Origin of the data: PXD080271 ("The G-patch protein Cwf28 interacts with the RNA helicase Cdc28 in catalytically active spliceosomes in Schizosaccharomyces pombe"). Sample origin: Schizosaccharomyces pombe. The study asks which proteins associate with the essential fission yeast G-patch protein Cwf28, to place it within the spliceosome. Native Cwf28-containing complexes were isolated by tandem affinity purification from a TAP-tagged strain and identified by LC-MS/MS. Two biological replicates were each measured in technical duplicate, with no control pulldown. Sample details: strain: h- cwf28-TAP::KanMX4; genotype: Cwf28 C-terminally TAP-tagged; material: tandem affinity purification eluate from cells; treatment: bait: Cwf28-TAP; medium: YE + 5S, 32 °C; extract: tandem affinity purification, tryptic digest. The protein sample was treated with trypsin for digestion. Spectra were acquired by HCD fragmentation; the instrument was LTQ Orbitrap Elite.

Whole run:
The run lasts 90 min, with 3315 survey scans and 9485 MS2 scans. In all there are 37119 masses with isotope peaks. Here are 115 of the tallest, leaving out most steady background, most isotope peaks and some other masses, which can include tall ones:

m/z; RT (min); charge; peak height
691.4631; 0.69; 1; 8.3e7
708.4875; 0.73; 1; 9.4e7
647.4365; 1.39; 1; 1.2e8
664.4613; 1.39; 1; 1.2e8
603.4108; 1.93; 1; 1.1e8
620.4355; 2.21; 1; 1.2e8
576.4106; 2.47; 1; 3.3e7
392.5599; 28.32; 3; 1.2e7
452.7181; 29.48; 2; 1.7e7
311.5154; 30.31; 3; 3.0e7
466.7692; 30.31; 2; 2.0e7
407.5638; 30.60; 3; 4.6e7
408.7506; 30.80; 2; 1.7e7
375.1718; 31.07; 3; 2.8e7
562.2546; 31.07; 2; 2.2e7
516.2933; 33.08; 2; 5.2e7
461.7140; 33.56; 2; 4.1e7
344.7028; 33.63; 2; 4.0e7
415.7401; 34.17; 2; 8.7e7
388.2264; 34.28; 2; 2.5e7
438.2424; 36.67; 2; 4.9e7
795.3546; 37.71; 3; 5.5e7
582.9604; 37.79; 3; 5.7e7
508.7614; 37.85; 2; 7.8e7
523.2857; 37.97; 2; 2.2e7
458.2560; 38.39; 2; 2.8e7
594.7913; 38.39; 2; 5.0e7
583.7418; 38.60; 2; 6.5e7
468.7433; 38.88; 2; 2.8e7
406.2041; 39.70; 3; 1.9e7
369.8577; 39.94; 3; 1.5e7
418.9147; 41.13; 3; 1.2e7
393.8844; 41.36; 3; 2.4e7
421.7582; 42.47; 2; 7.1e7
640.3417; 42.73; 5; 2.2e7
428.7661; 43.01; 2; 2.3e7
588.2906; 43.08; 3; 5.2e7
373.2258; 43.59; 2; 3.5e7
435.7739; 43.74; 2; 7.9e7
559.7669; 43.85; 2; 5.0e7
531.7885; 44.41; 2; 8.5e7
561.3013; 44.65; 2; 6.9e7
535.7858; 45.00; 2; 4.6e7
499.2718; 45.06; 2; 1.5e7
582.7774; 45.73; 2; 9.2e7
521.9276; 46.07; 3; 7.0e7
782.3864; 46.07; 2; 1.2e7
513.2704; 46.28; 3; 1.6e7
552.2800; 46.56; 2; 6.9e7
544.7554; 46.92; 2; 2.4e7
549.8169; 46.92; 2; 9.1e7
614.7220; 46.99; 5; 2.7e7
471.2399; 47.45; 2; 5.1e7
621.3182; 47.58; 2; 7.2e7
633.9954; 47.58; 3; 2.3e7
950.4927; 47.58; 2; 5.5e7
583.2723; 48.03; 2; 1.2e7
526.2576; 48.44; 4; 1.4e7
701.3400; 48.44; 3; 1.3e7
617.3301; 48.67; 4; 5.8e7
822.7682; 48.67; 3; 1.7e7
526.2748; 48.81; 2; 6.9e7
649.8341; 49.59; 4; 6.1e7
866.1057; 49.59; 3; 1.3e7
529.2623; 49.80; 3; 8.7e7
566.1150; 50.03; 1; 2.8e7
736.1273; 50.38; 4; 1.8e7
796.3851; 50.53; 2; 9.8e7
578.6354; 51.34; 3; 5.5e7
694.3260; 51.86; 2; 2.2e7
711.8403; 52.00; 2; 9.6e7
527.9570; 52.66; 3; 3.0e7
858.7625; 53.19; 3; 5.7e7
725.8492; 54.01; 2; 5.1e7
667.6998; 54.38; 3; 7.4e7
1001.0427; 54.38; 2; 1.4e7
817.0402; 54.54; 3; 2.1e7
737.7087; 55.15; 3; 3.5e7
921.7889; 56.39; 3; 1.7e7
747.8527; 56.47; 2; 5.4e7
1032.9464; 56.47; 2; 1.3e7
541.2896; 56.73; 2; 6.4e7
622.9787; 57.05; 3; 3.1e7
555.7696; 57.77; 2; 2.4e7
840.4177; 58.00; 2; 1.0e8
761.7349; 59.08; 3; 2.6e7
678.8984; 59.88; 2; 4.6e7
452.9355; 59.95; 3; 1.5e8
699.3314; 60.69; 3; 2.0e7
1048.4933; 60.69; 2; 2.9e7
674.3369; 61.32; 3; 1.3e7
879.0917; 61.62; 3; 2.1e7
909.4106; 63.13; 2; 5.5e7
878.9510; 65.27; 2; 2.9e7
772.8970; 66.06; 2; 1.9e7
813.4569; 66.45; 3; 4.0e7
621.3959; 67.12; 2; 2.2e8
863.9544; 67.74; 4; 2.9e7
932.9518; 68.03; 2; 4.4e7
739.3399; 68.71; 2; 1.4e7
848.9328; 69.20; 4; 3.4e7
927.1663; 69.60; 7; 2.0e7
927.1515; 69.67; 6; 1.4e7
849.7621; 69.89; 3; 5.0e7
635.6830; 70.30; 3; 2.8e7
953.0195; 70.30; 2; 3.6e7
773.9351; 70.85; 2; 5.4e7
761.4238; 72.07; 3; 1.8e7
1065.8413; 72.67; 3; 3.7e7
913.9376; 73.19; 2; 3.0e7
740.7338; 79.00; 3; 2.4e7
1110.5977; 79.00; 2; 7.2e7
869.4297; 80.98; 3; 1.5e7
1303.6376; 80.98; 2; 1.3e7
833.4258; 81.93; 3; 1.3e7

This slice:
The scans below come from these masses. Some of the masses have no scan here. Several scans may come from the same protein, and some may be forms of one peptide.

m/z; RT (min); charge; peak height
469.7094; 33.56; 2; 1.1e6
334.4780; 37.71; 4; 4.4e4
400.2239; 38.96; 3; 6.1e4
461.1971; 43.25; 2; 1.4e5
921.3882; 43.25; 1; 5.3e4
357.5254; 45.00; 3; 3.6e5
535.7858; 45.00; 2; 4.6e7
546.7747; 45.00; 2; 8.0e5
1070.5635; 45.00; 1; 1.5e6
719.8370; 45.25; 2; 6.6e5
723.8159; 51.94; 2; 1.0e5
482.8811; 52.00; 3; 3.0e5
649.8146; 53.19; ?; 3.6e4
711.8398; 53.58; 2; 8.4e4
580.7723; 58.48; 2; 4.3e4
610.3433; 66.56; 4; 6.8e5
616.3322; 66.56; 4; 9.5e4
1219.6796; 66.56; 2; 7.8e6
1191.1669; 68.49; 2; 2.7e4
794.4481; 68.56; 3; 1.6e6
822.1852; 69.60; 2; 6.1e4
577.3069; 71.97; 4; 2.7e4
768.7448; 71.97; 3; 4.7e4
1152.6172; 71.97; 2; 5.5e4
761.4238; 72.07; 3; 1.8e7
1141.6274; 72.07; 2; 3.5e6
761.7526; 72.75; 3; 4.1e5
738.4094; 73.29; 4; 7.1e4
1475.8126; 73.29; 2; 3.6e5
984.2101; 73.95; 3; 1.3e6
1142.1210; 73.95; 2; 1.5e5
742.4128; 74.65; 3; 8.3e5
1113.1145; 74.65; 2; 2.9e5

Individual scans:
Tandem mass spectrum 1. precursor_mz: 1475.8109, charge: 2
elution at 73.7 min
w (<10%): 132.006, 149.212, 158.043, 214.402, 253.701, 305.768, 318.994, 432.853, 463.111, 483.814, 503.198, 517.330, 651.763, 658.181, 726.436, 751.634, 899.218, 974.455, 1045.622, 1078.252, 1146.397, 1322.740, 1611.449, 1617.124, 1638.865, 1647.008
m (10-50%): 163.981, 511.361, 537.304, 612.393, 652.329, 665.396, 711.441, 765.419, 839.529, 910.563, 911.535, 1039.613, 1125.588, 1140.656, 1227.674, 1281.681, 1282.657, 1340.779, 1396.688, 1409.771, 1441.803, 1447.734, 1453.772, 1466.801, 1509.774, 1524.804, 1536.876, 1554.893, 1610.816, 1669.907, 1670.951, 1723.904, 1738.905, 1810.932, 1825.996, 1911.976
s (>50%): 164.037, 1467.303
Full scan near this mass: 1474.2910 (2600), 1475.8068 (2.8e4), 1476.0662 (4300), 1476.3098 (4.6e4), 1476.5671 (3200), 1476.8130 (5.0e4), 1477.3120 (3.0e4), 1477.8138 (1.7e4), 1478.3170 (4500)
Peaks accounted for: 537.304 y5; 652.329 y6 +D; 765.419 y7 +I; 1125.588 y10 +NFV; 1281.681 y12 +GV; 1396.688 y13 +D; 1509.774 y14 +I; 1610.816 y15 +T; 1723.904 y16 +I; 1810.932 y17 +S; 1911.976 y18 +T; 511.361 b5; 612.393 b6 +T; 726.436 b7 +N; 839.529 b8 +I; 910.563 b9 +A; 1039.613 b10 +E; 1140.656 b11 +T; 1227.674 b12 +S; 1340.779 b13 +I; 1441.803 b14 +T; 1554.893 b15 +I; 1669.907 b16 +D; 1825.996 b18 +GV; 1322.740 b13-H2O; 1536.876 b15-H2O; 1466.801 prec-H2O 2+; 1467.303 prec-NH3 2+
Candidates:
- KVVLATNIAETSITIDGVNFVIDSGFVK (high, 99%)
From: Pre-mRNA-splicing factor ATP-dependent RNA helicase-like protein cdc28 (cdc28, Q10752)

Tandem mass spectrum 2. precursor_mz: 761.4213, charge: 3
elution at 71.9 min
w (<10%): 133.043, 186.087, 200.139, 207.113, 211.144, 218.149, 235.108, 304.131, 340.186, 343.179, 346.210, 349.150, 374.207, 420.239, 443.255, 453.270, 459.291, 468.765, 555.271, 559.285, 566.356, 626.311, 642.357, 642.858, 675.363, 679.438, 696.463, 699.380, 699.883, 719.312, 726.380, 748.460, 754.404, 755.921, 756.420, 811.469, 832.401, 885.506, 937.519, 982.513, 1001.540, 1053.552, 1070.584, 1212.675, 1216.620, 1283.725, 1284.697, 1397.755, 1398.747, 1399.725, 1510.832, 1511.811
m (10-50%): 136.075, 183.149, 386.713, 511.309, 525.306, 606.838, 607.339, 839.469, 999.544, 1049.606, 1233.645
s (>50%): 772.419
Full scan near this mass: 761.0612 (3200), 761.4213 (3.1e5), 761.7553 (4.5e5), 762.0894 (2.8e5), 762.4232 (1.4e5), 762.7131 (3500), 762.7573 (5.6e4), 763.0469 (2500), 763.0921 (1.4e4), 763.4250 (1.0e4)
Peaks accounted for: 218.149 y2 +AK; 346.210 y3 +Q; 459.291 y4 +L; 675.363 y6 +SE; 772.419 y7 +P; 386.713 y7 2+; 885.506 y8 +L; 443.255 y8 2+; 999.544 y9 +N; 1070.584 y10 +A; 1233.645 y11 +Y; 211.144 b2 +IP; 340.186 b3 +E; 453.270 b4 +I; 566.356 b5 +I; 679.438 b6 +L; 839.469 b7 +C[+57.0215]; 1049.606 b9 +PI; 1212.675 b10 +Y; 1397.755 b12 +AN; 1510.832 b13 +L; 200.139 y2-H2O; 754.404 y7-H2O; 982.513 y9-NH3; 1053.552 y10-NH3; 1216.620 y11-NH3; 183.149 a2; 811.469 a7; 186.087 internal AN; 207.113 internal YA-CO; 235.108 internal YA; 349.150 internal YAN; 374.207 internal PIY; 559.285 internal PIYAN; 626.311 internal PSELQA; 726.380 internal PEIILC[+57.0215]; 133.043 imm. C(cam); 136.075 imm. Y; 1398.747 b12 isotope
Candidates:
- IPEIILC[+57.0215]PIYANLPSELQAK (fairly high, 95%)
From: Pre-mRNA-splicing factor ATP-dependent RNA helicase-like protein cdc28 (cdc28, Q10752)

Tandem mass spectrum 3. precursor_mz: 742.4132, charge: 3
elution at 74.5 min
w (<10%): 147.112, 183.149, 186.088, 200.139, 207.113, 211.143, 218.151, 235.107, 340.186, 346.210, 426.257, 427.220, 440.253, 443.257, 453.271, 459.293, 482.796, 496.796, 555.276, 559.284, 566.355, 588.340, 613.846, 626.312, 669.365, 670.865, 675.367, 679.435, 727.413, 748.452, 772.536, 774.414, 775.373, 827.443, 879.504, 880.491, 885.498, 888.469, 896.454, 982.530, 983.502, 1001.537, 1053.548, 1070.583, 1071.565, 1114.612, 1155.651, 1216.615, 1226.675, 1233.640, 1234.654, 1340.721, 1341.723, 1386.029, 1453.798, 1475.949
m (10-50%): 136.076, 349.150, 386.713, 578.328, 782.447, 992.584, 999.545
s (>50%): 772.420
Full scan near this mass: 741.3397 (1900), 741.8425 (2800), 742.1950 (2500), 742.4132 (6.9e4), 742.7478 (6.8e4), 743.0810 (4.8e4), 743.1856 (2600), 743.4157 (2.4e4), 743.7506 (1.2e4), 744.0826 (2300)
Against scan 2, this peptide measures about 57.02 Da lighter. Recurring here: scan 2's y6, y7, y7 2+, y8, y8 2+, y9, y10 and y11. Shifted by that mass: scan 2's b7 to 782.447, b9 to 992.584, b10 to 1155.651, b12 to 1340.721, b13 to 1453.798.
Peaks accounted for: 147.112 y1 +K; 218.151 y2 +A; 346.210 y3 +Q; 459.293 y4 +L; 588.340 y5 +E; 675.367 y6 +S; 772.420 y7 +P; 386.713 y7 2+; 885.498 y8 +L; 443.257 y8 2+; 999.545 y9 +N; 1070.583 y10 +A; 1233.640 y11 +Y; 211.143 b2 +IP; 340.186 b3 +E; 453.271 b4 +I; 566.355 b5 +I; 679.435 b6 +L; 782.447 b7 +C; 879.504 b8 +P; 992.584 b9 +I; 1155.651 b10 +Y; 1226.675 b11 +A; 1340.721 b12 +N; 1453.798 b13 +L; 200.139 y2-H2O; 982.530 y9-NH3; 1053.548 y10-NH3; 1216.615 y11-NH3; 183.149 a2; 186.088 internal AN; 207.113 internal YA-CO; 235.107 internal YA; 349.150 internal YAN; 427.220 internal LPSE; 555.276 internal PSELQ; 559.284 internal PIYAN; 626.312 internal PSELQA; 669.365 internal PEIILC; 136.076 imm. Y; 1234.654 y11 isotope; 1341.723 b12 isotope
Candidates:
- IPEIILCPIYANLPSELQAK (fairly high, 95%)
- PIEIILCPIYANLPSELQAK (very low, 5%)
The order of two neighbouring residues is in doubt.
From: Pre-mRNA-splicing factor ATP-dependent RNA helicase-like protein cdc28 (cdc28, Q10752)

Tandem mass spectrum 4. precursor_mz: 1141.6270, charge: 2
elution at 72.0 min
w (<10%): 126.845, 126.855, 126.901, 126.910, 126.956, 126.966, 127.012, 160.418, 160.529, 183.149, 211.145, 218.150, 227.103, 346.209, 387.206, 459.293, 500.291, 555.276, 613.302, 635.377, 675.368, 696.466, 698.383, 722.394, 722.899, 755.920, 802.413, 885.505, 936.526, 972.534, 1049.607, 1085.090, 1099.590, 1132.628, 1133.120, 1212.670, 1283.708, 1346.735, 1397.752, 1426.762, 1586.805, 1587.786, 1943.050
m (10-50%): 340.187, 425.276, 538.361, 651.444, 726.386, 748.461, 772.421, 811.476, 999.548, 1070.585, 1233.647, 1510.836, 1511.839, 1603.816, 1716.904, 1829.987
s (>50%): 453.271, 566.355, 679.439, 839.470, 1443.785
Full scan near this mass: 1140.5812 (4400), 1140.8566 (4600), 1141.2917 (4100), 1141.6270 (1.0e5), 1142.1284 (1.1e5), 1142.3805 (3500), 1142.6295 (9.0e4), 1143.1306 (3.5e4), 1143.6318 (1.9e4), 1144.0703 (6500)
Same neutral mass as scan 2, in a different charge state and at about the same time. Recurring here: that scan's y3, y4, y6, y7, y8, y9, y10 and y11.
Peaks accounted for: 218.150 y2 +AK; 346.209 y3 +Q; 459.293 y4 +L; 675.368 y6 +SE; 772.421 y7 +P; 885.505 y8 +L; 999.548 y9 +N; 1070.585 y10 +A; 1233.647 y11 +Y; 1346.735 y12 +I; 1443.785 y13 +P; 722.394 y13 2+; 1603.816 y14 +C[+57.0215]; 802.413 y14 2+; 1716.904 y15 +L; 1829.987 y16 +I; 1085.090 y19 2+ +PEI; 211.145 b2 +IP; 340.187 b3 +E; 453.271 b4 +I; 566.355 b5 +I; 679.439 b6 +L; 839.470 b7 +C[+57.0215]; 936.526 b8 +P; 1049.607 b9 +I; 1212.670 b10 +Y; 1283.708 b11 +A; 1397.752 b12 +N; 1510.836 b13 +L; 1426.762 y13-NH3; 183.149 a2; 425.276 a4; 538.361 a5; 651.444 a6; 811.476 a7; 1132.628 prec-H2O 2+; 1133.120 prec-NH3 2+; 227.103 internal PE; 387.206 internal ILC[+57.0215]; 500.291 internal IILC[+57.0215]; 555.276 internal PSELQ; 726.386 internal PEIILC[+57.0215]; 722.899 y13 2+ isotope; 1511.839 b13 isotope
Candidates:
- IPEIILC[+57.0215]PIYANLPSELQAK (high, 99%)
From: Pre-mRNA-splicing factor ATP-dependent RNA helicase-like protein cdc28 (cdc28, Q10752)

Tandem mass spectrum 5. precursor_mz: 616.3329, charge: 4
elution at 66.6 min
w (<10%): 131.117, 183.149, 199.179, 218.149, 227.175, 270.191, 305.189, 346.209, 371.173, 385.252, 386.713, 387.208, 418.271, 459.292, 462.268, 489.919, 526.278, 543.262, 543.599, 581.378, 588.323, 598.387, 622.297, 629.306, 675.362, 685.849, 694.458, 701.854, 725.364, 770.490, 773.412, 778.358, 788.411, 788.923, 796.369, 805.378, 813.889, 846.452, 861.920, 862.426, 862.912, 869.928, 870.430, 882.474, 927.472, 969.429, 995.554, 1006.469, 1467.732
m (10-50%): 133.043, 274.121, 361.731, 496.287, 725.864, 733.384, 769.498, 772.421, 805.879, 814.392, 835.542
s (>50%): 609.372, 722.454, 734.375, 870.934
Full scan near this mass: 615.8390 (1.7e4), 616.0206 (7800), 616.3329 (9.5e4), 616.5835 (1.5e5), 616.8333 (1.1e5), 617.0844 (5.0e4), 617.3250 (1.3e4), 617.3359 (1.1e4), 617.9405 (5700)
Peaks accounted for: none
Candidates: not identified

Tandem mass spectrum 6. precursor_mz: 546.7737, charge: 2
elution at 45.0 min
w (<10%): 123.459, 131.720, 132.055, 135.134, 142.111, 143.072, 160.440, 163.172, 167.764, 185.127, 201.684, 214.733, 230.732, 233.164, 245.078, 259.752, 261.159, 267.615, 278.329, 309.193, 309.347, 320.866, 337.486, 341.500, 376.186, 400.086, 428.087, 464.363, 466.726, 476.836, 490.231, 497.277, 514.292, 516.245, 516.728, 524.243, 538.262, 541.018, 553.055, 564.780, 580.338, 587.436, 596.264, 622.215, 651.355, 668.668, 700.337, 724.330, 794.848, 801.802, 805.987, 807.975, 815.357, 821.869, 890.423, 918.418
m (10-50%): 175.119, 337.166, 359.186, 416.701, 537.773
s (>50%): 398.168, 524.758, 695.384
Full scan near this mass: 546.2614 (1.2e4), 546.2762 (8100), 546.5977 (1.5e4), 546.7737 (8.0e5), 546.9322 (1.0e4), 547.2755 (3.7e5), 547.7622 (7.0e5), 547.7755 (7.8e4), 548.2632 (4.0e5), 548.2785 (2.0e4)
Peaks accounted for: 175.119 y1 +R; 497.277 y5; 695.384 y7 +PT; 416.701 y8 2+ +D[+21.9819]; 490.231 y9 2+ +F; 261.159 b2 +IF; 398.168 b3 +D[+21.9819]; 596.264 b5 +PT; 918.418 b9; 815.357 y8-NH3; 233.164 a2; 537.773 prec-H2O 2+; 538.262 prec-NH3 2+
Candidates:
- IFDPTPPGAR with a sodium ion in place of a proton (+21.982 Da) (unlocalised) (medium, 75%)
From: Pre-mRNA-splicing factor ATP-dependent RNA helicase-like protein cdc28 (cdc28, Q10752), if the peptide is right

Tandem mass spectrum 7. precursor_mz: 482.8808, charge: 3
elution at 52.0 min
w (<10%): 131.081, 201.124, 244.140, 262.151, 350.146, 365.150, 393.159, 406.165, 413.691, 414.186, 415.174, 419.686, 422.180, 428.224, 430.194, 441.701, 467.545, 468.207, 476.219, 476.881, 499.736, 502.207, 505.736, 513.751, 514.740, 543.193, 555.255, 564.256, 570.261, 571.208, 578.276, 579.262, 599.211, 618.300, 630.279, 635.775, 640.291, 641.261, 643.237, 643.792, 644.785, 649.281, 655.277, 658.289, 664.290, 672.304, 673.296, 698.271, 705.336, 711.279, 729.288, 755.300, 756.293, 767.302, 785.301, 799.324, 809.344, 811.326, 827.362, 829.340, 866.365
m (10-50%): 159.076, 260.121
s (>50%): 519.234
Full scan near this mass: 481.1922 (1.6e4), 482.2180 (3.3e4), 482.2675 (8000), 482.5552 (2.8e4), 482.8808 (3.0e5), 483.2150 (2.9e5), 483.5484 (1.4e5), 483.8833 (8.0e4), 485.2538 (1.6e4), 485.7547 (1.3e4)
Peaks accounted for: 262.151 y2 +SR; 422.180 y3 +C[+57.0215]; 519.234 y4 +P; 260.121 y4 2+; 618.300 y5 +V; 705.336 y6 +S; 579.262 y10 2+; 644.785 y11 2+ +M; 430.194 y11 3+; 673.296 y12 2+ +G; 159.076 b2 +TG; 643.237 b6; 829.340 b8 +VS; 244.140 y2-H2O; 502.207 y4-NH3; 570.261 y10-H2O 2+; 635.775 y11-H2O 2+; 664.290 y12-H2O 2+; 811.326 b8-H2O; 131.081 a2; 476.881 prec-H2O 3+; 201.124 internal SL
Candidates:
- TGMESLVSVPC[+57.0215]SR with an aluminium ion in place of three protons (+23.958 Da); the site is not settled (fairly high, 90%)
From: Pre-mRNA-splicing factor ATP-dependent RNA helicase-like protein cdc28 (cdc28, Q10752)

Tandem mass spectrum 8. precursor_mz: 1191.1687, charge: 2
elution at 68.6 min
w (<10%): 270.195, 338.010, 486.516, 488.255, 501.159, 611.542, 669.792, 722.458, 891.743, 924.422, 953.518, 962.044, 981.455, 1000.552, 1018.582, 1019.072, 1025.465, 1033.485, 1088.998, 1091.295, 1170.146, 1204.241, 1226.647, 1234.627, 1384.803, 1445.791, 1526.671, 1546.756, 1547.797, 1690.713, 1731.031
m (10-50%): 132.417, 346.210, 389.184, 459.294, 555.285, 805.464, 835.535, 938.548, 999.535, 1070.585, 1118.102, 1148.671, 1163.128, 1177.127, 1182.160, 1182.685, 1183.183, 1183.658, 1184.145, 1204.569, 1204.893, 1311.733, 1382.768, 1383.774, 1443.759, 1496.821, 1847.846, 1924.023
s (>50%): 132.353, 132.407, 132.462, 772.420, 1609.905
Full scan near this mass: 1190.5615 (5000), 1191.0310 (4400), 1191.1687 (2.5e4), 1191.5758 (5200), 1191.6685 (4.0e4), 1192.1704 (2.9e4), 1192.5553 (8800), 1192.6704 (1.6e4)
Against scan 2, this peptide measures about 99.08 Da heavier. Recurring here: that scan's y3, y4, y7, y9 and y10. Moved by the same mass: scan 2's b7 to 938.548 (b8 here), b9 to 1148.671 (b10 here), b10 to 1311.733 (b11 here), b12 to 1496.821 (b13 here), b13 to 1609.905 (b14 here).
Peaks accounted for: 346.210 y3 +QAK; 459.294 y4 +L; 772.420 y7 +PSE; 999.535 y9 +NL; 1070.585 y10 +A; 1443.759 y13 +PIY; 270.195 b2 +RI; 722.458 b6; 835.535 b7 +L; 938.548 b8 +C; 1148.671 b10 +PI; 1311.733 b11 +Y; 1382.768 b12 +A; 1496.821 b13 +N; 1609.905 b14 +L; 805.464 b14 2+; 1018.582 b18 2+; 1118.102 b20 2+ +QA; 953.518 b17-NH3 2+; 1182.160 prec-H2O 2+; 1383.774 b12 isotope
Candidates:
- RIPEIILCPIYANLPSELQAK (high, 99%)
From: Pre-mRNA-splicing factor ATP-dependent RNA helicase-like protein cdc28 (cdc28, Q10752)

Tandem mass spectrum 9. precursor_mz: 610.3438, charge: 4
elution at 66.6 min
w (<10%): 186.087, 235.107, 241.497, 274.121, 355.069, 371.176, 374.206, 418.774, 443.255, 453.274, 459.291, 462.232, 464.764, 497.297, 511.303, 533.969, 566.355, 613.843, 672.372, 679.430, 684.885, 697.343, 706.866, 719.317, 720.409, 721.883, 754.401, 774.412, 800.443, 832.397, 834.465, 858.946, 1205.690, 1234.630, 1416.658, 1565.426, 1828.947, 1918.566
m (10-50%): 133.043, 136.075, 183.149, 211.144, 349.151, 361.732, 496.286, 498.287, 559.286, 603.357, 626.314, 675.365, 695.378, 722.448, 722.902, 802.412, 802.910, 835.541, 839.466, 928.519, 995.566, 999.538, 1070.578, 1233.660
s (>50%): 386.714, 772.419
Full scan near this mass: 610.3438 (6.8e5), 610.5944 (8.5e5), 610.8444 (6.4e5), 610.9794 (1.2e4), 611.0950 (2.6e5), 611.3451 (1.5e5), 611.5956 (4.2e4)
Compared with scan 8, this peptide measures about 57.02 Da heavier. Recurring here: that scan's b6, b7, y4, y7, y9 and y10. Shifted by that mass: scan 8's b8 to 995.566, b10 to 1205.690.
Peaks accounted for: 459.291 y4; 675.365 y6 +SE; 772.419 y7 +P; 386.714 y7 2+; 443.255 y8 2+ +L; 999.538 y9 +N; 1070.578 y10 +A; 1233.660 y11 +Y; 802.412 y14 2+ +C[+57.0215]PI; 858.946 y15 2+ +L; 496.286 b4; 722.448 b6 +II; 361.732 b6 2+; 835.541 b7 +L; 995.566 b8 +C[+57.0215]; 498.287 b8 2+; 1205.690 b10 +PI; 603.357 b10 2+; 684.885 b11 2+ +Y; 720.409 b12 2+ +A; 754.401 y7-H2O; 183.149 internal IP-CO; 186.087 internal AN; 211.144 internal IP; 235.107 internal YA; 274.121 internal LC[+57.0215]; 349.151 internal YAN; 371.176 internal LC[+57.0215]P; 374.206 internal PIY; 462.232 internal IYAN; 559.286 internal PIYAN; 566.355 internal PEIIL; 626.314 internal PSELQA; 672.372 internal PIYANL; 133.043 imm. C(cam); 136.075 imm. Y; 802.910 y14 2+ isotope
Candidates:
- RIPEIILC[+57.0215]PIYANLPSELQAK (high, 99%)
From: Pre-mRNA-splicing factor ATP-dependent RNA helicase-like protein cdc28 (cdc28, Q10752)

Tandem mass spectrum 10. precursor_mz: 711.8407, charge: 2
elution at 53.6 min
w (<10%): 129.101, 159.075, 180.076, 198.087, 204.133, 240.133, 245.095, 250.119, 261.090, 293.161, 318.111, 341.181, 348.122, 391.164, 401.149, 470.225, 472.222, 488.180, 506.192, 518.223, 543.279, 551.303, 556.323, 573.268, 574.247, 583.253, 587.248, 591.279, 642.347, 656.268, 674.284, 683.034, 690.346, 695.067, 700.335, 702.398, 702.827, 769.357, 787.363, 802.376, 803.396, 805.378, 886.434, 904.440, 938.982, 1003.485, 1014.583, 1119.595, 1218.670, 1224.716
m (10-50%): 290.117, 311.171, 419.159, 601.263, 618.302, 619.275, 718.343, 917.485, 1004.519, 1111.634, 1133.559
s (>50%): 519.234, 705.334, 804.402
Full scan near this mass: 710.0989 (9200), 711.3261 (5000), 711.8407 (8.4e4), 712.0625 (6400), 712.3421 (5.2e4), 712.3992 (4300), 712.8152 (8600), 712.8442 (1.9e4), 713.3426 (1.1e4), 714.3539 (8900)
Against scan 7, the neutral mass is about 23.95 Da lighter. Shared peaks include scan 7's b2, y4, y5 and y6. Moved by the same mass: scan 7's b6 to 619.275, b8 to 805.378.
Peaks accounted for: 519.234 y4; 618.302 y5 +V; 705.334 y6 +S; 804.402 y7 +V; 917.485 y8 +L; 1004.519 y9 +S; 1133.559 y10 +E; 159.075 b2 +TG; 290.117 b3 +M; 419.159 b4 +E; 506.192 b5 +S; 619.275 b6 +L; 718.343 b7 +V; 805.378 b8 +S; 904.440 b9 +V; 401.149 b4-H2O; 488.180 b5-H2O; 601.263 b6-H2O; 700.335 b7-H2O; 787.363 b8-H2O; 886.434 b9-H2O; 391.164 a4; 591.279 a6; 690.346 a7; 702.827 prec-H2O 2+; 261.090 internal ME; 318.111 internal GME; 348.122 internal MES
Candidates:
- TGMESLVSVPC[+57.0215]SR (high, 99%)
From: Pre-mRNA-splicing factor ATP-dependent RNA helicase-like protein cdc28 (cdc28, Q10752)

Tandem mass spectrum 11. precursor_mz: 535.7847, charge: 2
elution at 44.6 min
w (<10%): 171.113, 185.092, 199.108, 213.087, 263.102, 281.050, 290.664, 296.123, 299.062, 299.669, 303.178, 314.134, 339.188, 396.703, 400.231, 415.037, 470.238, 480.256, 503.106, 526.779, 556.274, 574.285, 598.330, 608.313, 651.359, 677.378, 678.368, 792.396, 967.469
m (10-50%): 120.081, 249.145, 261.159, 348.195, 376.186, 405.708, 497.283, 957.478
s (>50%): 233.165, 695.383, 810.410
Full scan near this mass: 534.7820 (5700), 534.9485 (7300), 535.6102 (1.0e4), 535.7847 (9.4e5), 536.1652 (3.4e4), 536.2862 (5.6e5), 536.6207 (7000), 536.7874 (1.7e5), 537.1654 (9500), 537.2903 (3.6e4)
Peaks accounted for: 303.178 y3 +GAR; 400.231 y4 +P; 497.283 y5 +P; 249.145 y5 2+; 598.330 y6 +T; 299.669 y6 2+; 695.383 y7 +P; 348.195 y7 2+; 810.410 y8 +D; 405.708 y8 2+; 957.478 y9 +F; 261.159 b2 +IF; 376.186 b3 +D; 574.285 b5 +PT; 480.256 y5-NH3; 290.664 y6-H2O 2+; 677.378 y7-H2O; 339.188 y7-H2O 2+; 792.396 y8-H2O; 396.703 y8-H2O 2+; 470.238 y9-H2O 2+; 556.274 b5-H2O; 233.165 a2; 526.779 prec-H2O 2+; 171.113 internal PT-CO; 185.092 internal DP-CO; 199.108 internal PT; 213.087 internal DP; 263.102 internal FD; 296.123 internal DPT-H2O; 314.134 internal DPT; 120.081 imm. F
Candidates:
- IFDPTPPGAR (high, 99%)
From: Pre-mRNA-splicing factor ATP-dependent RNA helicase-like protein cdc28 (cdc28, Q10752)

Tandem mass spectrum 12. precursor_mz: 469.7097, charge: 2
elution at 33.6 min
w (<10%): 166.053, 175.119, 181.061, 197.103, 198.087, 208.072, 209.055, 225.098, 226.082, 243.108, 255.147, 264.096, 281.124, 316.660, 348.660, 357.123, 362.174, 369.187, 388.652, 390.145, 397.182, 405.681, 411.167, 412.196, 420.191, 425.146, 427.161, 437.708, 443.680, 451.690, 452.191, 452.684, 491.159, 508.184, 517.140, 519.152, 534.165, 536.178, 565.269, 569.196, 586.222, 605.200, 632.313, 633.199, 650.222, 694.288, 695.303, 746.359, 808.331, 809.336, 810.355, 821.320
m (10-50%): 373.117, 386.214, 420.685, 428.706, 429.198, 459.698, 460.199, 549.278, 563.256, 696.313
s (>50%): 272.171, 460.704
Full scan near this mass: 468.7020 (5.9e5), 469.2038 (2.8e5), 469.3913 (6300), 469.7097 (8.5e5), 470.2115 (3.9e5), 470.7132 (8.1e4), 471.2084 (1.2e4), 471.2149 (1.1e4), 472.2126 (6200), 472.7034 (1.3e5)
Peaks accounted for: 175.119 y1 +R; 272.171 y2 +P; 386.214 y3 +N; 549.278 y4 +Y; 696.313 y5 +M[+15.9949]; 348.660 y5 2+; 810.355 y6 +N; 405.681 y6 2+; 243.108 b2 +QN; 390.145 b3 +M[+15.9949]; 255.147 y2-NH3; 369.187 y3-NH3; 632.313 y5-CH4SO; 316.660 y5-CH4SO 2+; 746.359 y6-CH4SO; 225.098 b2-H2O; 226.082 b2-NH3; 373.117 b3-NH3; 536.178 b4-NH3; 650.222 b5-NH3; 437.708 prec-CH4SO 2+; 460.704 prec-H2O 2+; 425.146 internal NM[+15.9949]Y
Candidates:
- QNM[+15.9949]YNPR (high, 99%)
From: Pre-mRNA-splicing factor ATP-dependent RNA helicase-like protein cdc28 (cdc28, Q10752)

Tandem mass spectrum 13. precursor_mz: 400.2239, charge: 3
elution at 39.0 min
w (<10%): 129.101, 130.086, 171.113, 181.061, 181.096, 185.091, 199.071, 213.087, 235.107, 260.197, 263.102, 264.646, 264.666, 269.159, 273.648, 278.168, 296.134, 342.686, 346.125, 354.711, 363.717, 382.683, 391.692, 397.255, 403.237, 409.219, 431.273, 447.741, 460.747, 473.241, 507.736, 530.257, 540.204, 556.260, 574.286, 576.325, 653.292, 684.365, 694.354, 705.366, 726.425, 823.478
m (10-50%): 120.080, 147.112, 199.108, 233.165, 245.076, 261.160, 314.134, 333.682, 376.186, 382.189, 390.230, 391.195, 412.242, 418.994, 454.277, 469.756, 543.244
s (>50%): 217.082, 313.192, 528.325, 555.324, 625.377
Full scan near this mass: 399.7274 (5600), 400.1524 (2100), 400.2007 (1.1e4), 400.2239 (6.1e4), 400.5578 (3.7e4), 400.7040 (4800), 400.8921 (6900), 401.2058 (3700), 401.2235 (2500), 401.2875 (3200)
Against scan 11, this peptide measures about 128.10 Da heavier. Shared peaks include that scan's b2, b3 and b5. Moved by the same mass, divided by the ion's charge: scan 11's y3 to 431.273 (y4 here), y4 to 528.325 (y5 here), y5 to 625.377 (y6 here), y5 2+ to 313.192 (y6 2+ here), y6 to 726.425 (y7 here).
Peaks accounted for: 147.112 y1 +K; 431.273 y4 +GAR; 528.325 y5 +P; 264.666 y5 2+; 625.377 y6 +P; 313.192 y6 2+; 726.425 y7 +T; 363.717 y7 2+; 823.478 y8 +P; 412.242 y8 2+; 469.756 y9 2+ +D; 261.160 b2 +IF; 376.186 b3 +D; 473.241 b4 +P; 574.286 b5 +T; 129.101 y1-H2O; 130.086 y1-NH3; 354.711 y7-H2O 2+; 403.237 y8-H2O 2+; 460.747 y9-H2O 2+; 233.165 a2; 171.113 internal PT-CO; 181.096 internal PT-H2O; 185.091 internal DP-CO; 199.108 internal PT; 213.087 internal DP; 235.107 internal FD-CO; 263.102 internal FD; 314.134 internal DPT; 120.080 imm. F
Candidates:
- IFDPTPPGARK (high, 99%)
From: Pre-mRNA-splicing factor ATP-dependent RNA helicase-like protein cdc28 (cdc28, Q10752)

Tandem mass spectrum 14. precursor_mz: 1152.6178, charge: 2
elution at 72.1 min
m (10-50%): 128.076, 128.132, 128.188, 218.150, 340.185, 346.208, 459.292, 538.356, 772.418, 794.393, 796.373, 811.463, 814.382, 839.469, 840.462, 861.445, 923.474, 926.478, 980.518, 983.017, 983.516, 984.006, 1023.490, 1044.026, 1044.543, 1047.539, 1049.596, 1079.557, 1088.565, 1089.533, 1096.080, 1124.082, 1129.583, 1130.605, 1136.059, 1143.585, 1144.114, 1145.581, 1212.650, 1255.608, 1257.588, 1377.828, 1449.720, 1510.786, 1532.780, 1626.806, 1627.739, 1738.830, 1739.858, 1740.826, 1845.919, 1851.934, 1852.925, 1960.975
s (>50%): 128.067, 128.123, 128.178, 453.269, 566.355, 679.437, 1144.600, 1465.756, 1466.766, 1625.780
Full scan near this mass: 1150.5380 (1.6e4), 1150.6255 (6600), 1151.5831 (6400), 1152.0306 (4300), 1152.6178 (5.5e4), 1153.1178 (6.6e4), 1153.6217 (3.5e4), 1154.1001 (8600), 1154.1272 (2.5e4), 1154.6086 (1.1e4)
Compared with scan 2, the neutral mass is about 21.98 Da heavier. Recurring here: that scan's b5, b6, b7, b9, b10, y2, y3 and y4. Moved by the same mass: scan 2's y7 to 794.393, y11 to 1255.608.
Peaks accounted for: 218.150 y2 +AK; 346.208 y3 +Q; 459.292 y4 +L; 794.393 y7 +PSE[+21.9819]; 1255.608 y11; 1465.756 y13 +PI; 1625.780 y14 +C[+57.0215]; 1851.934 y16 +IL; 926.478 y16 2+; 983.017 y17 2+ +I; 1047.539 y18 2+ +E; 1096.080 y19 2+ +P; 340.185 b3 +IPE; 453.269 b4 +I; 566.355 b5 +I; 679.437 b6 +L; 839.469 b7 +C[+57.0215]; 1049.596 b9 +PI; 1212.650 b10 +Y; 1845.919 b16; 861.445 y15-NH3 2+; 538.356 a5; 811.463 a7; 1143.585 prec-H2O 2+; 1144.114 prec-NH3 2+; 983.516 y17 2+ isotope; 1466.766 y13 isotope; 1852.925 y16 isotope
Candidates:
- IPEIILC[+57.0215]PIYANLPSELQAK plus a sodium ion in place of a proton (+21.982 Da), site not determined (fairly high, 90%)
From: Pre-mRNA-splicing factor ATP-dependent RNA helicase-like protein cdc28 (cdc28, Q10752)

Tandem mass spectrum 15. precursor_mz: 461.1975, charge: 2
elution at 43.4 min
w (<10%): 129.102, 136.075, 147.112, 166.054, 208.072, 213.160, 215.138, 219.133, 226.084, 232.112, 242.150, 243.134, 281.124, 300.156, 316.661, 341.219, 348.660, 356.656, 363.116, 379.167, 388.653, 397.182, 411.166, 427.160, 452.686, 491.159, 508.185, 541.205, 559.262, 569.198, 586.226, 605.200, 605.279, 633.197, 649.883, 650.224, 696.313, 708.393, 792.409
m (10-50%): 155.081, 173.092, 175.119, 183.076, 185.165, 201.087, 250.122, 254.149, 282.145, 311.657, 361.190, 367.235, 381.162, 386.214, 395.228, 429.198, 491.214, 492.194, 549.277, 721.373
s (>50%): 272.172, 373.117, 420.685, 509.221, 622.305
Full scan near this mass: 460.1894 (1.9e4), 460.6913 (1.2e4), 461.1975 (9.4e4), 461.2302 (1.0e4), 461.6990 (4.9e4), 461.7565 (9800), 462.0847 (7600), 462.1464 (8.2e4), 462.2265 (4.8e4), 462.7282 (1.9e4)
Compared with scan 12, this peptide measures about 17.02 Da lighter. The peaks in common include that scan's y1, y2, y3, y4, y5 and y5 2+. Moved by the same mass: scan 12's b2 to 226.084, b3 to 373.117.
Peaks accounted for: 175.119 y1 +R; 272.172 y2 +P; 386.214 y3 +N; 549.277 y4 +Y; 696.313 y5 +M[+15.9949]; 348.660 y5 2+; 226.084 b2 +[-17.0265]-QN; 373.117 b3 +M[+15.9949]; 650.224 b5 +YN; 316.661 y5-CH4SO 2+; 208.072 b2-H2O; 586.226 b5-CH4SO; 633.197 b5-NH3; 429.198 prec-CH4SO 2+; 452.686 prec-NH3 2+; 136.075 imm. Y
Candidates:
- [-17.0265]-QNM[+15.9949]YNPR (high, 99%)
From: Pre-mRNA-splicing factor ATP-dependent RNA helicase-like protein cdc28 (cdc28, Q10752)

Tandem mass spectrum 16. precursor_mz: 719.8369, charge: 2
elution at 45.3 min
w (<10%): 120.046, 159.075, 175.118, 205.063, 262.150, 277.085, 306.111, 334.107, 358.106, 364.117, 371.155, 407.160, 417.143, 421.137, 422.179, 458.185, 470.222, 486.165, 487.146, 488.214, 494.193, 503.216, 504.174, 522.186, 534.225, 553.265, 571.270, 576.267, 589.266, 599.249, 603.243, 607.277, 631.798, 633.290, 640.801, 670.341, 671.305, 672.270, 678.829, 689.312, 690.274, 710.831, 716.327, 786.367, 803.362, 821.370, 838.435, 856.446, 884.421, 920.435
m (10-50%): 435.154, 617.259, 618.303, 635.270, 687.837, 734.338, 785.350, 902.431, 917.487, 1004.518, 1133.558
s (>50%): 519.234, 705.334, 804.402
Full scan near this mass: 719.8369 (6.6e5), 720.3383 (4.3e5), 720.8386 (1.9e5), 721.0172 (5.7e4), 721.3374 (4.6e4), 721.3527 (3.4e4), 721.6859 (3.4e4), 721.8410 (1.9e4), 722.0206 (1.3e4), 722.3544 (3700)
Against scan 10, this peptide measures about 15.99 Da heavier. Recurring here: that scan's b2, y4, y5, y6, y7, y8, y9 and y10. Moved by the same mass: that scan's b3 to 306.111, b4 to 435.154, b5 to 522.186, b6 to 635.270, b7 to 734.338.
Peaks accounted for: 175.118 y1 +R; 262.150 y2 +S; 422.179 y3 +C[+57.0215]; 519.234 y4 +P; 618.303 y5 +V; 705.334 y6 +S; 804.402 y7 +V; 917.487 y8 +L; 1004.518 y9 +S; 1133.558 y10 +E; 640.801 y11 2+ +M[+15.9949]; 159.075 b2 +TG; 306.111 b3 +M[+15.9949]; 435.154 b4 +E; 522.186 b5 +S; 635.270 b6 +L; 734.338 b7 +V; 821.370 b8 +S; 920.435 b9 +V; 631.798 y11-H2O 2+; 371.155 b4-CH4SO; 417.143 b4-H2O; 458.185 b5-CH4SO; 504.174 b5-H2O; 571.270 b6-CH4SO; 617.259 b6-H2O; 670.341 b7-CH4SO; 716.327 b7-H2O; 803.362 b8-H2O; 902.431 b9-H2O; 407.160 a4; 494.193 a5; 607.277 a6; 687.837 prec-CH4SO 2+; 710.831 prec-H2O 2+; 205.063 internal GM[+15.9949]; 277.085 internal M[+15.9949]E; 334.107 internal GM[+15.9949]E; 364.117 internal M[+15.9949]ES; 421.137 internal GM[+15.9949]ES
Candidates:
- TGM[+15.9949]ESLVSVPC[+57.0215]SR (high, 99%)
From: Pre-mRNA-splicing factor ATP-dependent RNA helicase-like protein cdc28 (cdc28, Q10752)

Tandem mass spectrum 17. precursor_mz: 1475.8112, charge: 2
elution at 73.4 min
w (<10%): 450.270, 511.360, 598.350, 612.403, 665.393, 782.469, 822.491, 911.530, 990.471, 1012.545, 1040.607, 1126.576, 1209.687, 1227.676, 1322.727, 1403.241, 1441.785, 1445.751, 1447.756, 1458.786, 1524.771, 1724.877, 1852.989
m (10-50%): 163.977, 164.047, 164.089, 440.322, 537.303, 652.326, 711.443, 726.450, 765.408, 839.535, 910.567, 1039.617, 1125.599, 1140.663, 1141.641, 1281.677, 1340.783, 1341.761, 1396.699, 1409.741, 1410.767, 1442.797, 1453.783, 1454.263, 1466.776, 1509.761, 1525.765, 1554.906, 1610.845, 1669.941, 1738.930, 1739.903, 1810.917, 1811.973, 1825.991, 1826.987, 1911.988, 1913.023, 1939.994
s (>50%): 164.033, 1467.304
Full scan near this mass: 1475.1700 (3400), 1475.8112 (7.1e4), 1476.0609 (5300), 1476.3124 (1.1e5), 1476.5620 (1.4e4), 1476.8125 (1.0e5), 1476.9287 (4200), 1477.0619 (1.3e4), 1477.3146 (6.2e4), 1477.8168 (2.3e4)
The same precursor as scan 1 and at about the same time. The peaks in common include that scan's y5, y6, y7, y10, y12, y13, y15 and y18.
Peaks accounted for: 450.270 y4; 537.303 y5 +S; 652.326 y6 +D; 765.408 y7 +I; 1125.599 y10 +NFV; 1281.677 y12 +GV; 1396.699 y13 +D; 1610.845 y15 +TI; 1911.988 y18 +TSI; 440.322 b4; 511.360 b5 +A; 612.403 b6 +T; 726.450 b7 +N; 839.535 b8 +I; 910.567 b9 +A; 1039.617 b10 +E; 1140.663 b11 +T; 1227.676 b12 +S; 1340.783 b13 +I; 1554.906 b15 +TI; 1669.941 b16 +D; 1825.991 b18 +GV; 1403.241 y27-NH3 2+; 1209.687 b12-H2O; 1141.641 b22-NH3 2+; 1467.304 prec-NH3 2+; 1826.987 b18 isotope
Candidates:
- KVVLATNIAETSITIDGVNFVIDSGFVK (high, 99%)
From: Pre-mRNA-splicing factor ATP-dependent RNA helicase-like protein cdc28 (cdc28, Q10752)

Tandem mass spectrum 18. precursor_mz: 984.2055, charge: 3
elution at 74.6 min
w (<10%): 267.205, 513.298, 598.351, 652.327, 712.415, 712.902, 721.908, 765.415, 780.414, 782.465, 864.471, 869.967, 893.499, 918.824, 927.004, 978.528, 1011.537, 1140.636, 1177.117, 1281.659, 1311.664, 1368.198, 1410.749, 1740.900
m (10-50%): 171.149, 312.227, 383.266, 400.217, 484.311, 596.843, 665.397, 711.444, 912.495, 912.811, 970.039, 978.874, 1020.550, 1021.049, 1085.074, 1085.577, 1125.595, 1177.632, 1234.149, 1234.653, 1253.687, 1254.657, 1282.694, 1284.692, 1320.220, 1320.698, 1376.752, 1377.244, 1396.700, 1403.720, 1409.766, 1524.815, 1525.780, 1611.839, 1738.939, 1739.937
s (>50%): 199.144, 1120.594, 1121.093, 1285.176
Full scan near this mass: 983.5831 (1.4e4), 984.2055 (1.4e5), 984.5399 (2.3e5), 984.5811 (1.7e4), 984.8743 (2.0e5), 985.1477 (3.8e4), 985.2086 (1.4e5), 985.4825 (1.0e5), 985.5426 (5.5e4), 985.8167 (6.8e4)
Peaks accounted for: none
Candidates: no peptide assigned

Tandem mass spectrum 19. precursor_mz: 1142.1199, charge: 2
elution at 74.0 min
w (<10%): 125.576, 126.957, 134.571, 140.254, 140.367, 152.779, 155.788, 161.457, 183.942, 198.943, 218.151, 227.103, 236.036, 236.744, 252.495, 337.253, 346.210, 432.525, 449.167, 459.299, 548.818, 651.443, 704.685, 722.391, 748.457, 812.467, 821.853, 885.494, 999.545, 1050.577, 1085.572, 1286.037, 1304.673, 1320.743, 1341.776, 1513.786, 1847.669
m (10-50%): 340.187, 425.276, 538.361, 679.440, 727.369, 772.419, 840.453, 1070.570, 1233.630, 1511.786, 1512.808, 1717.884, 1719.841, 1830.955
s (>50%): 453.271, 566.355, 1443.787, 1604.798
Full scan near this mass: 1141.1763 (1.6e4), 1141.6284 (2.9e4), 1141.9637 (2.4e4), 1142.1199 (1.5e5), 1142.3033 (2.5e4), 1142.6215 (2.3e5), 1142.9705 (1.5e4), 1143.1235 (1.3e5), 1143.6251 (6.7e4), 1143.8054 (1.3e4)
Peaks accounted for: none
Candidates: no confident match

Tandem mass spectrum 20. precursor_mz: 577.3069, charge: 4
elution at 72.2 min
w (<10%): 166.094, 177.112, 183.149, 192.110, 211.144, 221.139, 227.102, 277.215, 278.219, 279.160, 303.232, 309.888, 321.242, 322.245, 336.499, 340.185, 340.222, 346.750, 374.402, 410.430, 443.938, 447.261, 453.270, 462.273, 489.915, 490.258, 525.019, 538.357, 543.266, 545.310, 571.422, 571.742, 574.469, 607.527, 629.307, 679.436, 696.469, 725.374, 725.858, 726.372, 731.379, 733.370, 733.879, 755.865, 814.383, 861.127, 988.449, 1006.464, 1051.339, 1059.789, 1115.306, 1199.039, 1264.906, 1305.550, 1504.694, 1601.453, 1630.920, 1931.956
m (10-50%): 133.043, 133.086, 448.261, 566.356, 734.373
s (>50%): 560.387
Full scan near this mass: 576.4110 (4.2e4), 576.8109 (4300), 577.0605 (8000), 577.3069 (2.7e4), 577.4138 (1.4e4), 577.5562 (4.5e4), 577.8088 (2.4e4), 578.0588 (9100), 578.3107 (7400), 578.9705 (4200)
Peaks accounted for: 629.307 y11 2+; 734.373 y13 2+ +PI; 814.383 y14 2+ +C[+57.0215]; 211.144 b2 +IP; 340.185 b3 +E; 453.270 b4 +I; 566.356 b5 +I; 679.436 b6 +L; 1006.464 y9-NH3; 725.374 y13-H2O 2+; 725.858 y13-NH3 2+; 183.149 a2; 538.357 a5; 133.043 imm. C(cam)
Candidates:
- IPEIILC[+57.0215]PIYANLPSELQAK + an aluminium ion in place of three protons (+23.958 Da) (site open) (low, 40%)
From: Pre-mRNA-splicing factor ATP-dependent RNA helicase-like protein cdc28 (cdc28, Q10752), if the peptide is right

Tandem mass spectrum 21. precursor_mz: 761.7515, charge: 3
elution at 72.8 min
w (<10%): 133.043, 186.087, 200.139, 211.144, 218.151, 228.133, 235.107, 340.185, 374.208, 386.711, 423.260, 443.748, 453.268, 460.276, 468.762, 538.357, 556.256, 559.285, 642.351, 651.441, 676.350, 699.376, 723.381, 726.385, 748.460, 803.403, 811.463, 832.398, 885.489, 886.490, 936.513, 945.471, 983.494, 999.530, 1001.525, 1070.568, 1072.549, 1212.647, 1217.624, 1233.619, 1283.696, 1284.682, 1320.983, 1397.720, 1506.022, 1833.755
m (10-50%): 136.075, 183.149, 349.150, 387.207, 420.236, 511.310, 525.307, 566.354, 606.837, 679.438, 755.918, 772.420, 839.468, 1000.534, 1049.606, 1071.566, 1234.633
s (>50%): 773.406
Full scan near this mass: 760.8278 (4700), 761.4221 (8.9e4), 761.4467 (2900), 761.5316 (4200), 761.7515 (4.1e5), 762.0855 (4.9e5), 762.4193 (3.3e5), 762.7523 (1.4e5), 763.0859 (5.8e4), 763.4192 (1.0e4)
Relative to scan 2, the neutral mass is about 0.99 Da heavier. The peaks in common include scan 2's b2, b3, b4, b5, b6, b7, b9 and y2. Moved by the same mass, divided by the ion's charge: that scan's y4 to 460.276, y6 to 676.350, y7 to 773.406, y7 2+ to 387.207, y8 to 886.490.
Peaks accounted for: 218.151 y2 +AK; 460.276 y4 +LQ[+0.9840]; 676.350 y6 +SE; 773.406 y7 +P; 387.207 y7 2+; 886.490 y8 +L; 443.748 y8 2+; 1000.534 y9 +N; 1071.566 y10 +A; 1234.633 y11 +Y; 211.144 b2 +IP; 340.185 b3 +E; 453.268 b4 +I; 566.354 b5 +I; 679.438 b6 +L; 839.468 b7 +C[+57.0215]; 936.513 b8 +P; 1049.606 b9 +I; 1283.696 b11 +YA; 200.139 y2-H2O; 983.494 y9-NH3; 1217.624 y11-NH3; 183.149 a2; 538.357 a5; 651.441 a6; 186.087 internal AN; 228.133 internal NL; 235.107 internal YA; 349.150 internal YAN; 374.208 internal PIY; 556.256 internal PSELQ[+0.9840]; 559.285 internal PIYAN; 726.385 internal PEIILC[+57.0215]; 133.043 imm. C(cam); 136.075 imm. Y
Candidates:
- IPEIILC[+57.0215]PIYANLPSELQ[+0.9840]AK (medium, 75%)
- PIEIILC[+57.0215]PIYANLPSELQ[+0.9840]AK (very low, 20%)
The order of two neighbouring residues is in doubt.
From: Pre-mRNA-splicing factor ATP-dependent RNA helicase-like protein cdc28 (cdc28, Q10752), if the peptide is right

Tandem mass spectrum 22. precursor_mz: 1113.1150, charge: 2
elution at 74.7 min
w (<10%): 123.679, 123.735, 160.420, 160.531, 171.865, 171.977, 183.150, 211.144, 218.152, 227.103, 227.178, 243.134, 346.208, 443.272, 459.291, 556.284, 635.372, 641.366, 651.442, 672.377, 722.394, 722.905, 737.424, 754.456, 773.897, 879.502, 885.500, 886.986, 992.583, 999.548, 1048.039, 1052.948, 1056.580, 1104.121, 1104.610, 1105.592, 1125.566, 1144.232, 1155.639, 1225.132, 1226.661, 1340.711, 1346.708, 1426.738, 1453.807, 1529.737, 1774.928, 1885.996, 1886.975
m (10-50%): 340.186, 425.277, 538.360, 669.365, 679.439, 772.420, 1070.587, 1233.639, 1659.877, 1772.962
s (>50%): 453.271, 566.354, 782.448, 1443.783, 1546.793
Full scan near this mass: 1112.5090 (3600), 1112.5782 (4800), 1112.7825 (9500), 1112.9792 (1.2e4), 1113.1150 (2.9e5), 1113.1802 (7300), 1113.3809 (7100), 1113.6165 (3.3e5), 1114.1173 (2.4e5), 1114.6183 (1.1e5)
The same neutral mass as scan 3, at another charge and at about the same time. Recurring here: scan 3's y2, y3, y4, y7, y8, y9, y10 and y11.
Peaks accounted for: 218.152 y2 +AK; 346.208 y3 +Q; 459.291 y4 +L; 772.420 y7 +PSE; 885.500 y8 +L; 999.548 y9 +N; 1070.587 y10 +A; 1233.639 y11 +Y; 1443.783 y13 +PI; 722.394 y13 2+; 1546.793 y14 +C; 773.897 y14 2+; 1659.877 y15 +L; 1772.962 y16 +I; 886.986 y16 2+; 1056.580 y19 2+ +PEI; 211.144 b2 +IP; 340.186 b3 +E; 453.271 b4 +I; 566.354 b5 +I; 679.439 b6 +L; 782.448 b7 +C; 879.502 b8 +P; 992.583 b9 +I; 1155.639 b10 +Y; 1453.807 b13 +ANL; 183.150 a2; 425.277 a4; 538.360 a5; 651.442 a6; 754.456 a7; 1104.121 prec-H2O 2+; 1104.610 prec-NH3 2+; 227.103 internal PE; 243.134 internal EI; 443.272 internal IILC; 669.365 internal PEIILC
Candidates:
- IPEIILCPIYANLPSELQAK (high, 99%)
From: Pre-mRNA-splicing factor ATP-dependent RNA helicase-like protein cdc28 (cdc28, Q10752)

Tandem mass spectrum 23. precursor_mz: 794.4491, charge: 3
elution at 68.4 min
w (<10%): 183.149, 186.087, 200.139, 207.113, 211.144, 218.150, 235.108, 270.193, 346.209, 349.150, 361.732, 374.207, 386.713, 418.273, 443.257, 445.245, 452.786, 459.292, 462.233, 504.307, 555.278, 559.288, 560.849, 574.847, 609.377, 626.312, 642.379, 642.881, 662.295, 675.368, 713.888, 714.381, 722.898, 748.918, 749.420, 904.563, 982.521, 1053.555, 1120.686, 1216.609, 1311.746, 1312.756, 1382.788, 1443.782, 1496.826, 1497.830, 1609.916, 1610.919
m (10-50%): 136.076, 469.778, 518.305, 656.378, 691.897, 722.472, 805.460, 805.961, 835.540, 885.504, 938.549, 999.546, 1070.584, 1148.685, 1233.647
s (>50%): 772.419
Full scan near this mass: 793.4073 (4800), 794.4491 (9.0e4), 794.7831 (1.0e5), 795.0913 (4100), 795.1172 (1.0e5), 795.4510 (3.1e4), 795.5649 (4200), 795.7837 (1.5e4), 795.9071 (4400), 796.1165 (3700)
Same neutral mass as scan 8, in a different charge state and at about the same time. The peaks in common include that scan's b14, b14 2+, y3, y4, y7, y9, y10 and y13.
Peaks accounted for: 218.150 y2 +AK; 346.209 y3 +Q; 459.292 y4 +L; 675.368 y6 +SE; 772.419 y7 +P; 386.713 y7 2+; 885.504 y8 +L; 443.257 y8 2+; 999.546 y9 +N; 1070.584 y10 +A; 1233.647 y11 +Y; 1443.782 y13 +PI; 270.193 b2 +RI; 609.377 b5 +PEI; 361.732 b6 2+ +I; 835.540 b7 +L; 418.273 b7 2+; 938.549 b8 +C; 469.778 b8 2+; 518.305 b9 2+ +P; 1148.685 b10 +I; 574.847 b10 2+; 1311.746 b11 +Y; 656.378 b11 2+; 1382.788 b12 +A; 691.897 b12 2+; 1496.826 b13 +N; 748.918 b13 2+; 1609.916 b14 +L; 805.460 b14 2+; 200.139 y2-H2O; 982.521 y9-NH3; 1053.555 y10-NH3; 713.888 y13-NH3 2+; 1120.686 a10; 183.149 internal IP-CO; 186.087 internal AN; 207.113 internal YA-CO; 211.144 internal IP; 235.108 internal YA; 349.150 internal YAN; 374.207 internal PIY; 445.245 internal PIYA; 462.233 internal IYAN; 555.278 internal PSELQ; 559.288 internal PIYAN; 626.312 internal PSELQA; 136.076 imm. Y; 749.420 b13 2+ isotope; 805.961 b14 2+ isotope; 1312.756 b11 isotope; 1497.830 b13 isotope; 1610.919 b14 isotope
Candidates:
- RIPEIILCPIYANLPSELQAK (high, 99%)
From: Pre-mRNA-splicing factor ATP-dependent RNA helicase-like protein cdc28 (cdc28, Q10752)

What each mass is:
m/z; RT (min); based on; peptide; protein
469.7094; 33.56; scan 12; QNM[+15.9949]YNPR; cdc28
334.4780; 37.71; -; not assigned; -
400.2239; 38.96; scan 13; IFDPTPPGARK; cdc28
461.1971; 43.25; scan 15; [-17.0265]-QNM[+15.9949]YNPR; cdc28
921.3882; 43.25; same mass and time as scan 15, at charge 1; [-17.0265]-QNM[+15.9949]YNPR; cdc28
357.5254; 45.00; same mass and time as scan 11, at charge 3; IFDPTPPGAR; cdc28
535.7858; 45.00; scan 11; IFDPTPPGAR; cdc28
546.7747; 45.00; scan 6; IFDPTPPGAR and a sodium ion in place of a proton (+21.982 Da), position not fixed by the fragments (uncertain); cdc28, if the peptide is right
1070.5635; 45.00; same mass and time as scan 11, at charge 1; IFDPTPPGAR; cdc28
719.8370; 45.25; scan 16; TGM[+15.9949]ESLVSVPC[+57.0215]SR; cdc28
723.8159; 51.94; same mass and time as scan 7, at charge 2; TGMESLVSVPC[+57.0215]SR + an aluminium ion in place of three protons (+23.958 Da) (site open); cdc28
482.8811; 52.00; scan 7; TGMESLVSVPC[+57.0215]SR and an aluminium ion in place of three protons (+23.958 Da), position not fixed by the fragments; cdc28
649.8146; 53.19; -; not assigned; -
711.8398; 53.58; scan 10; TGMESLVSVPC[+57.0215]SR; cdc28
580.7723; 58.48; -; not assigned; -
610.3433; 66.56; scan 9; RIPEIILC[+57.0215]PIYANLPSELQAK; cdc28
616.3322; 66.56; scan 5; not assigned; -
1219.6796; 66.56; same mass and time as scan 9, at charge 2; RIPEIILC[+57.0215]PIYANLPSELQAK; cdc28
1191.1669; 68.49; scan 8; RIPEIILCPIYANLPSELQAK; cdc28
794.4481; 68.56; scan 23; RIPEIILCPIYANLPSELQAK; cdc28
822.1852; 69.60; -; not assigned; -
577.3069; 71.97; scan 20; IPEIILC[+57.0215]PIYANLPSELQAK with an aluminium ion in place of three protons (+23.958 Da); the site is not settled (only a guess); cdc28, if the peptide is right
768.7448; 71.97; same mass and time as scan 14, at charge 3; IPEIILC[+57.0215]PIYANLPSELQAK with a sodium ion in place of a proton (+21.982 Da); the site is not settled; cdc28
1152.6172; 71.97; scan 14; IPEIILC[+57.0215]PIYANLPSELQAK with a sodium ion in place of a proton (+21.982 Da); the site is not settled; cdc28
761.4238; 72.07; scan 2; IPEIILC[+57.0215]PIYANLPSELQAK; cdc28
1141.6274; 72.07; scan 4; IPEIILC[+57.0215]PIYANLPSELQAK; cdc28
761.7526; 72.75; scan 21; IPEIILC[+57.0215]PIYANLPSELQ[+0.9840]AK (uncertain); cdc28, if the peptide is right
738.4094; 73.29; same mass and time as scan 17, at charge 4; KVVLATNIAETSITIDGVNFVIDSGFVK; cdc28
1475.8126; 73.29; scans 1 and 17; KVVLATNIAETSITIDGVNFVIDSGFVK; cdc28
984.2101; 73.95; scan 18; not assigned; -
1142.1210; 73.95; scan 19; not assigned; -
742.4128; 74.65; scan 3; IPEIILCPIYANLPSELQAK; cdc28
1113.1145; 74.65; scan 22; IPEIILCPIYANLPSELQAK; cdc28

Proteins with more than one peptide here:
- Scans 1, 2, 3, 4, 7, 8, 9, 10, 11, 12, 13, 14, 15, 16, 17, 22 and 23: 7 peptides of Pre-mRNA-splicing factor ATP-dependent RNA helicase-like protein cdc28 (cdc28, Q10752). These scans cover residues 657-735 of its 1055 residues. Scans 6, 20 and 21 may belong here too.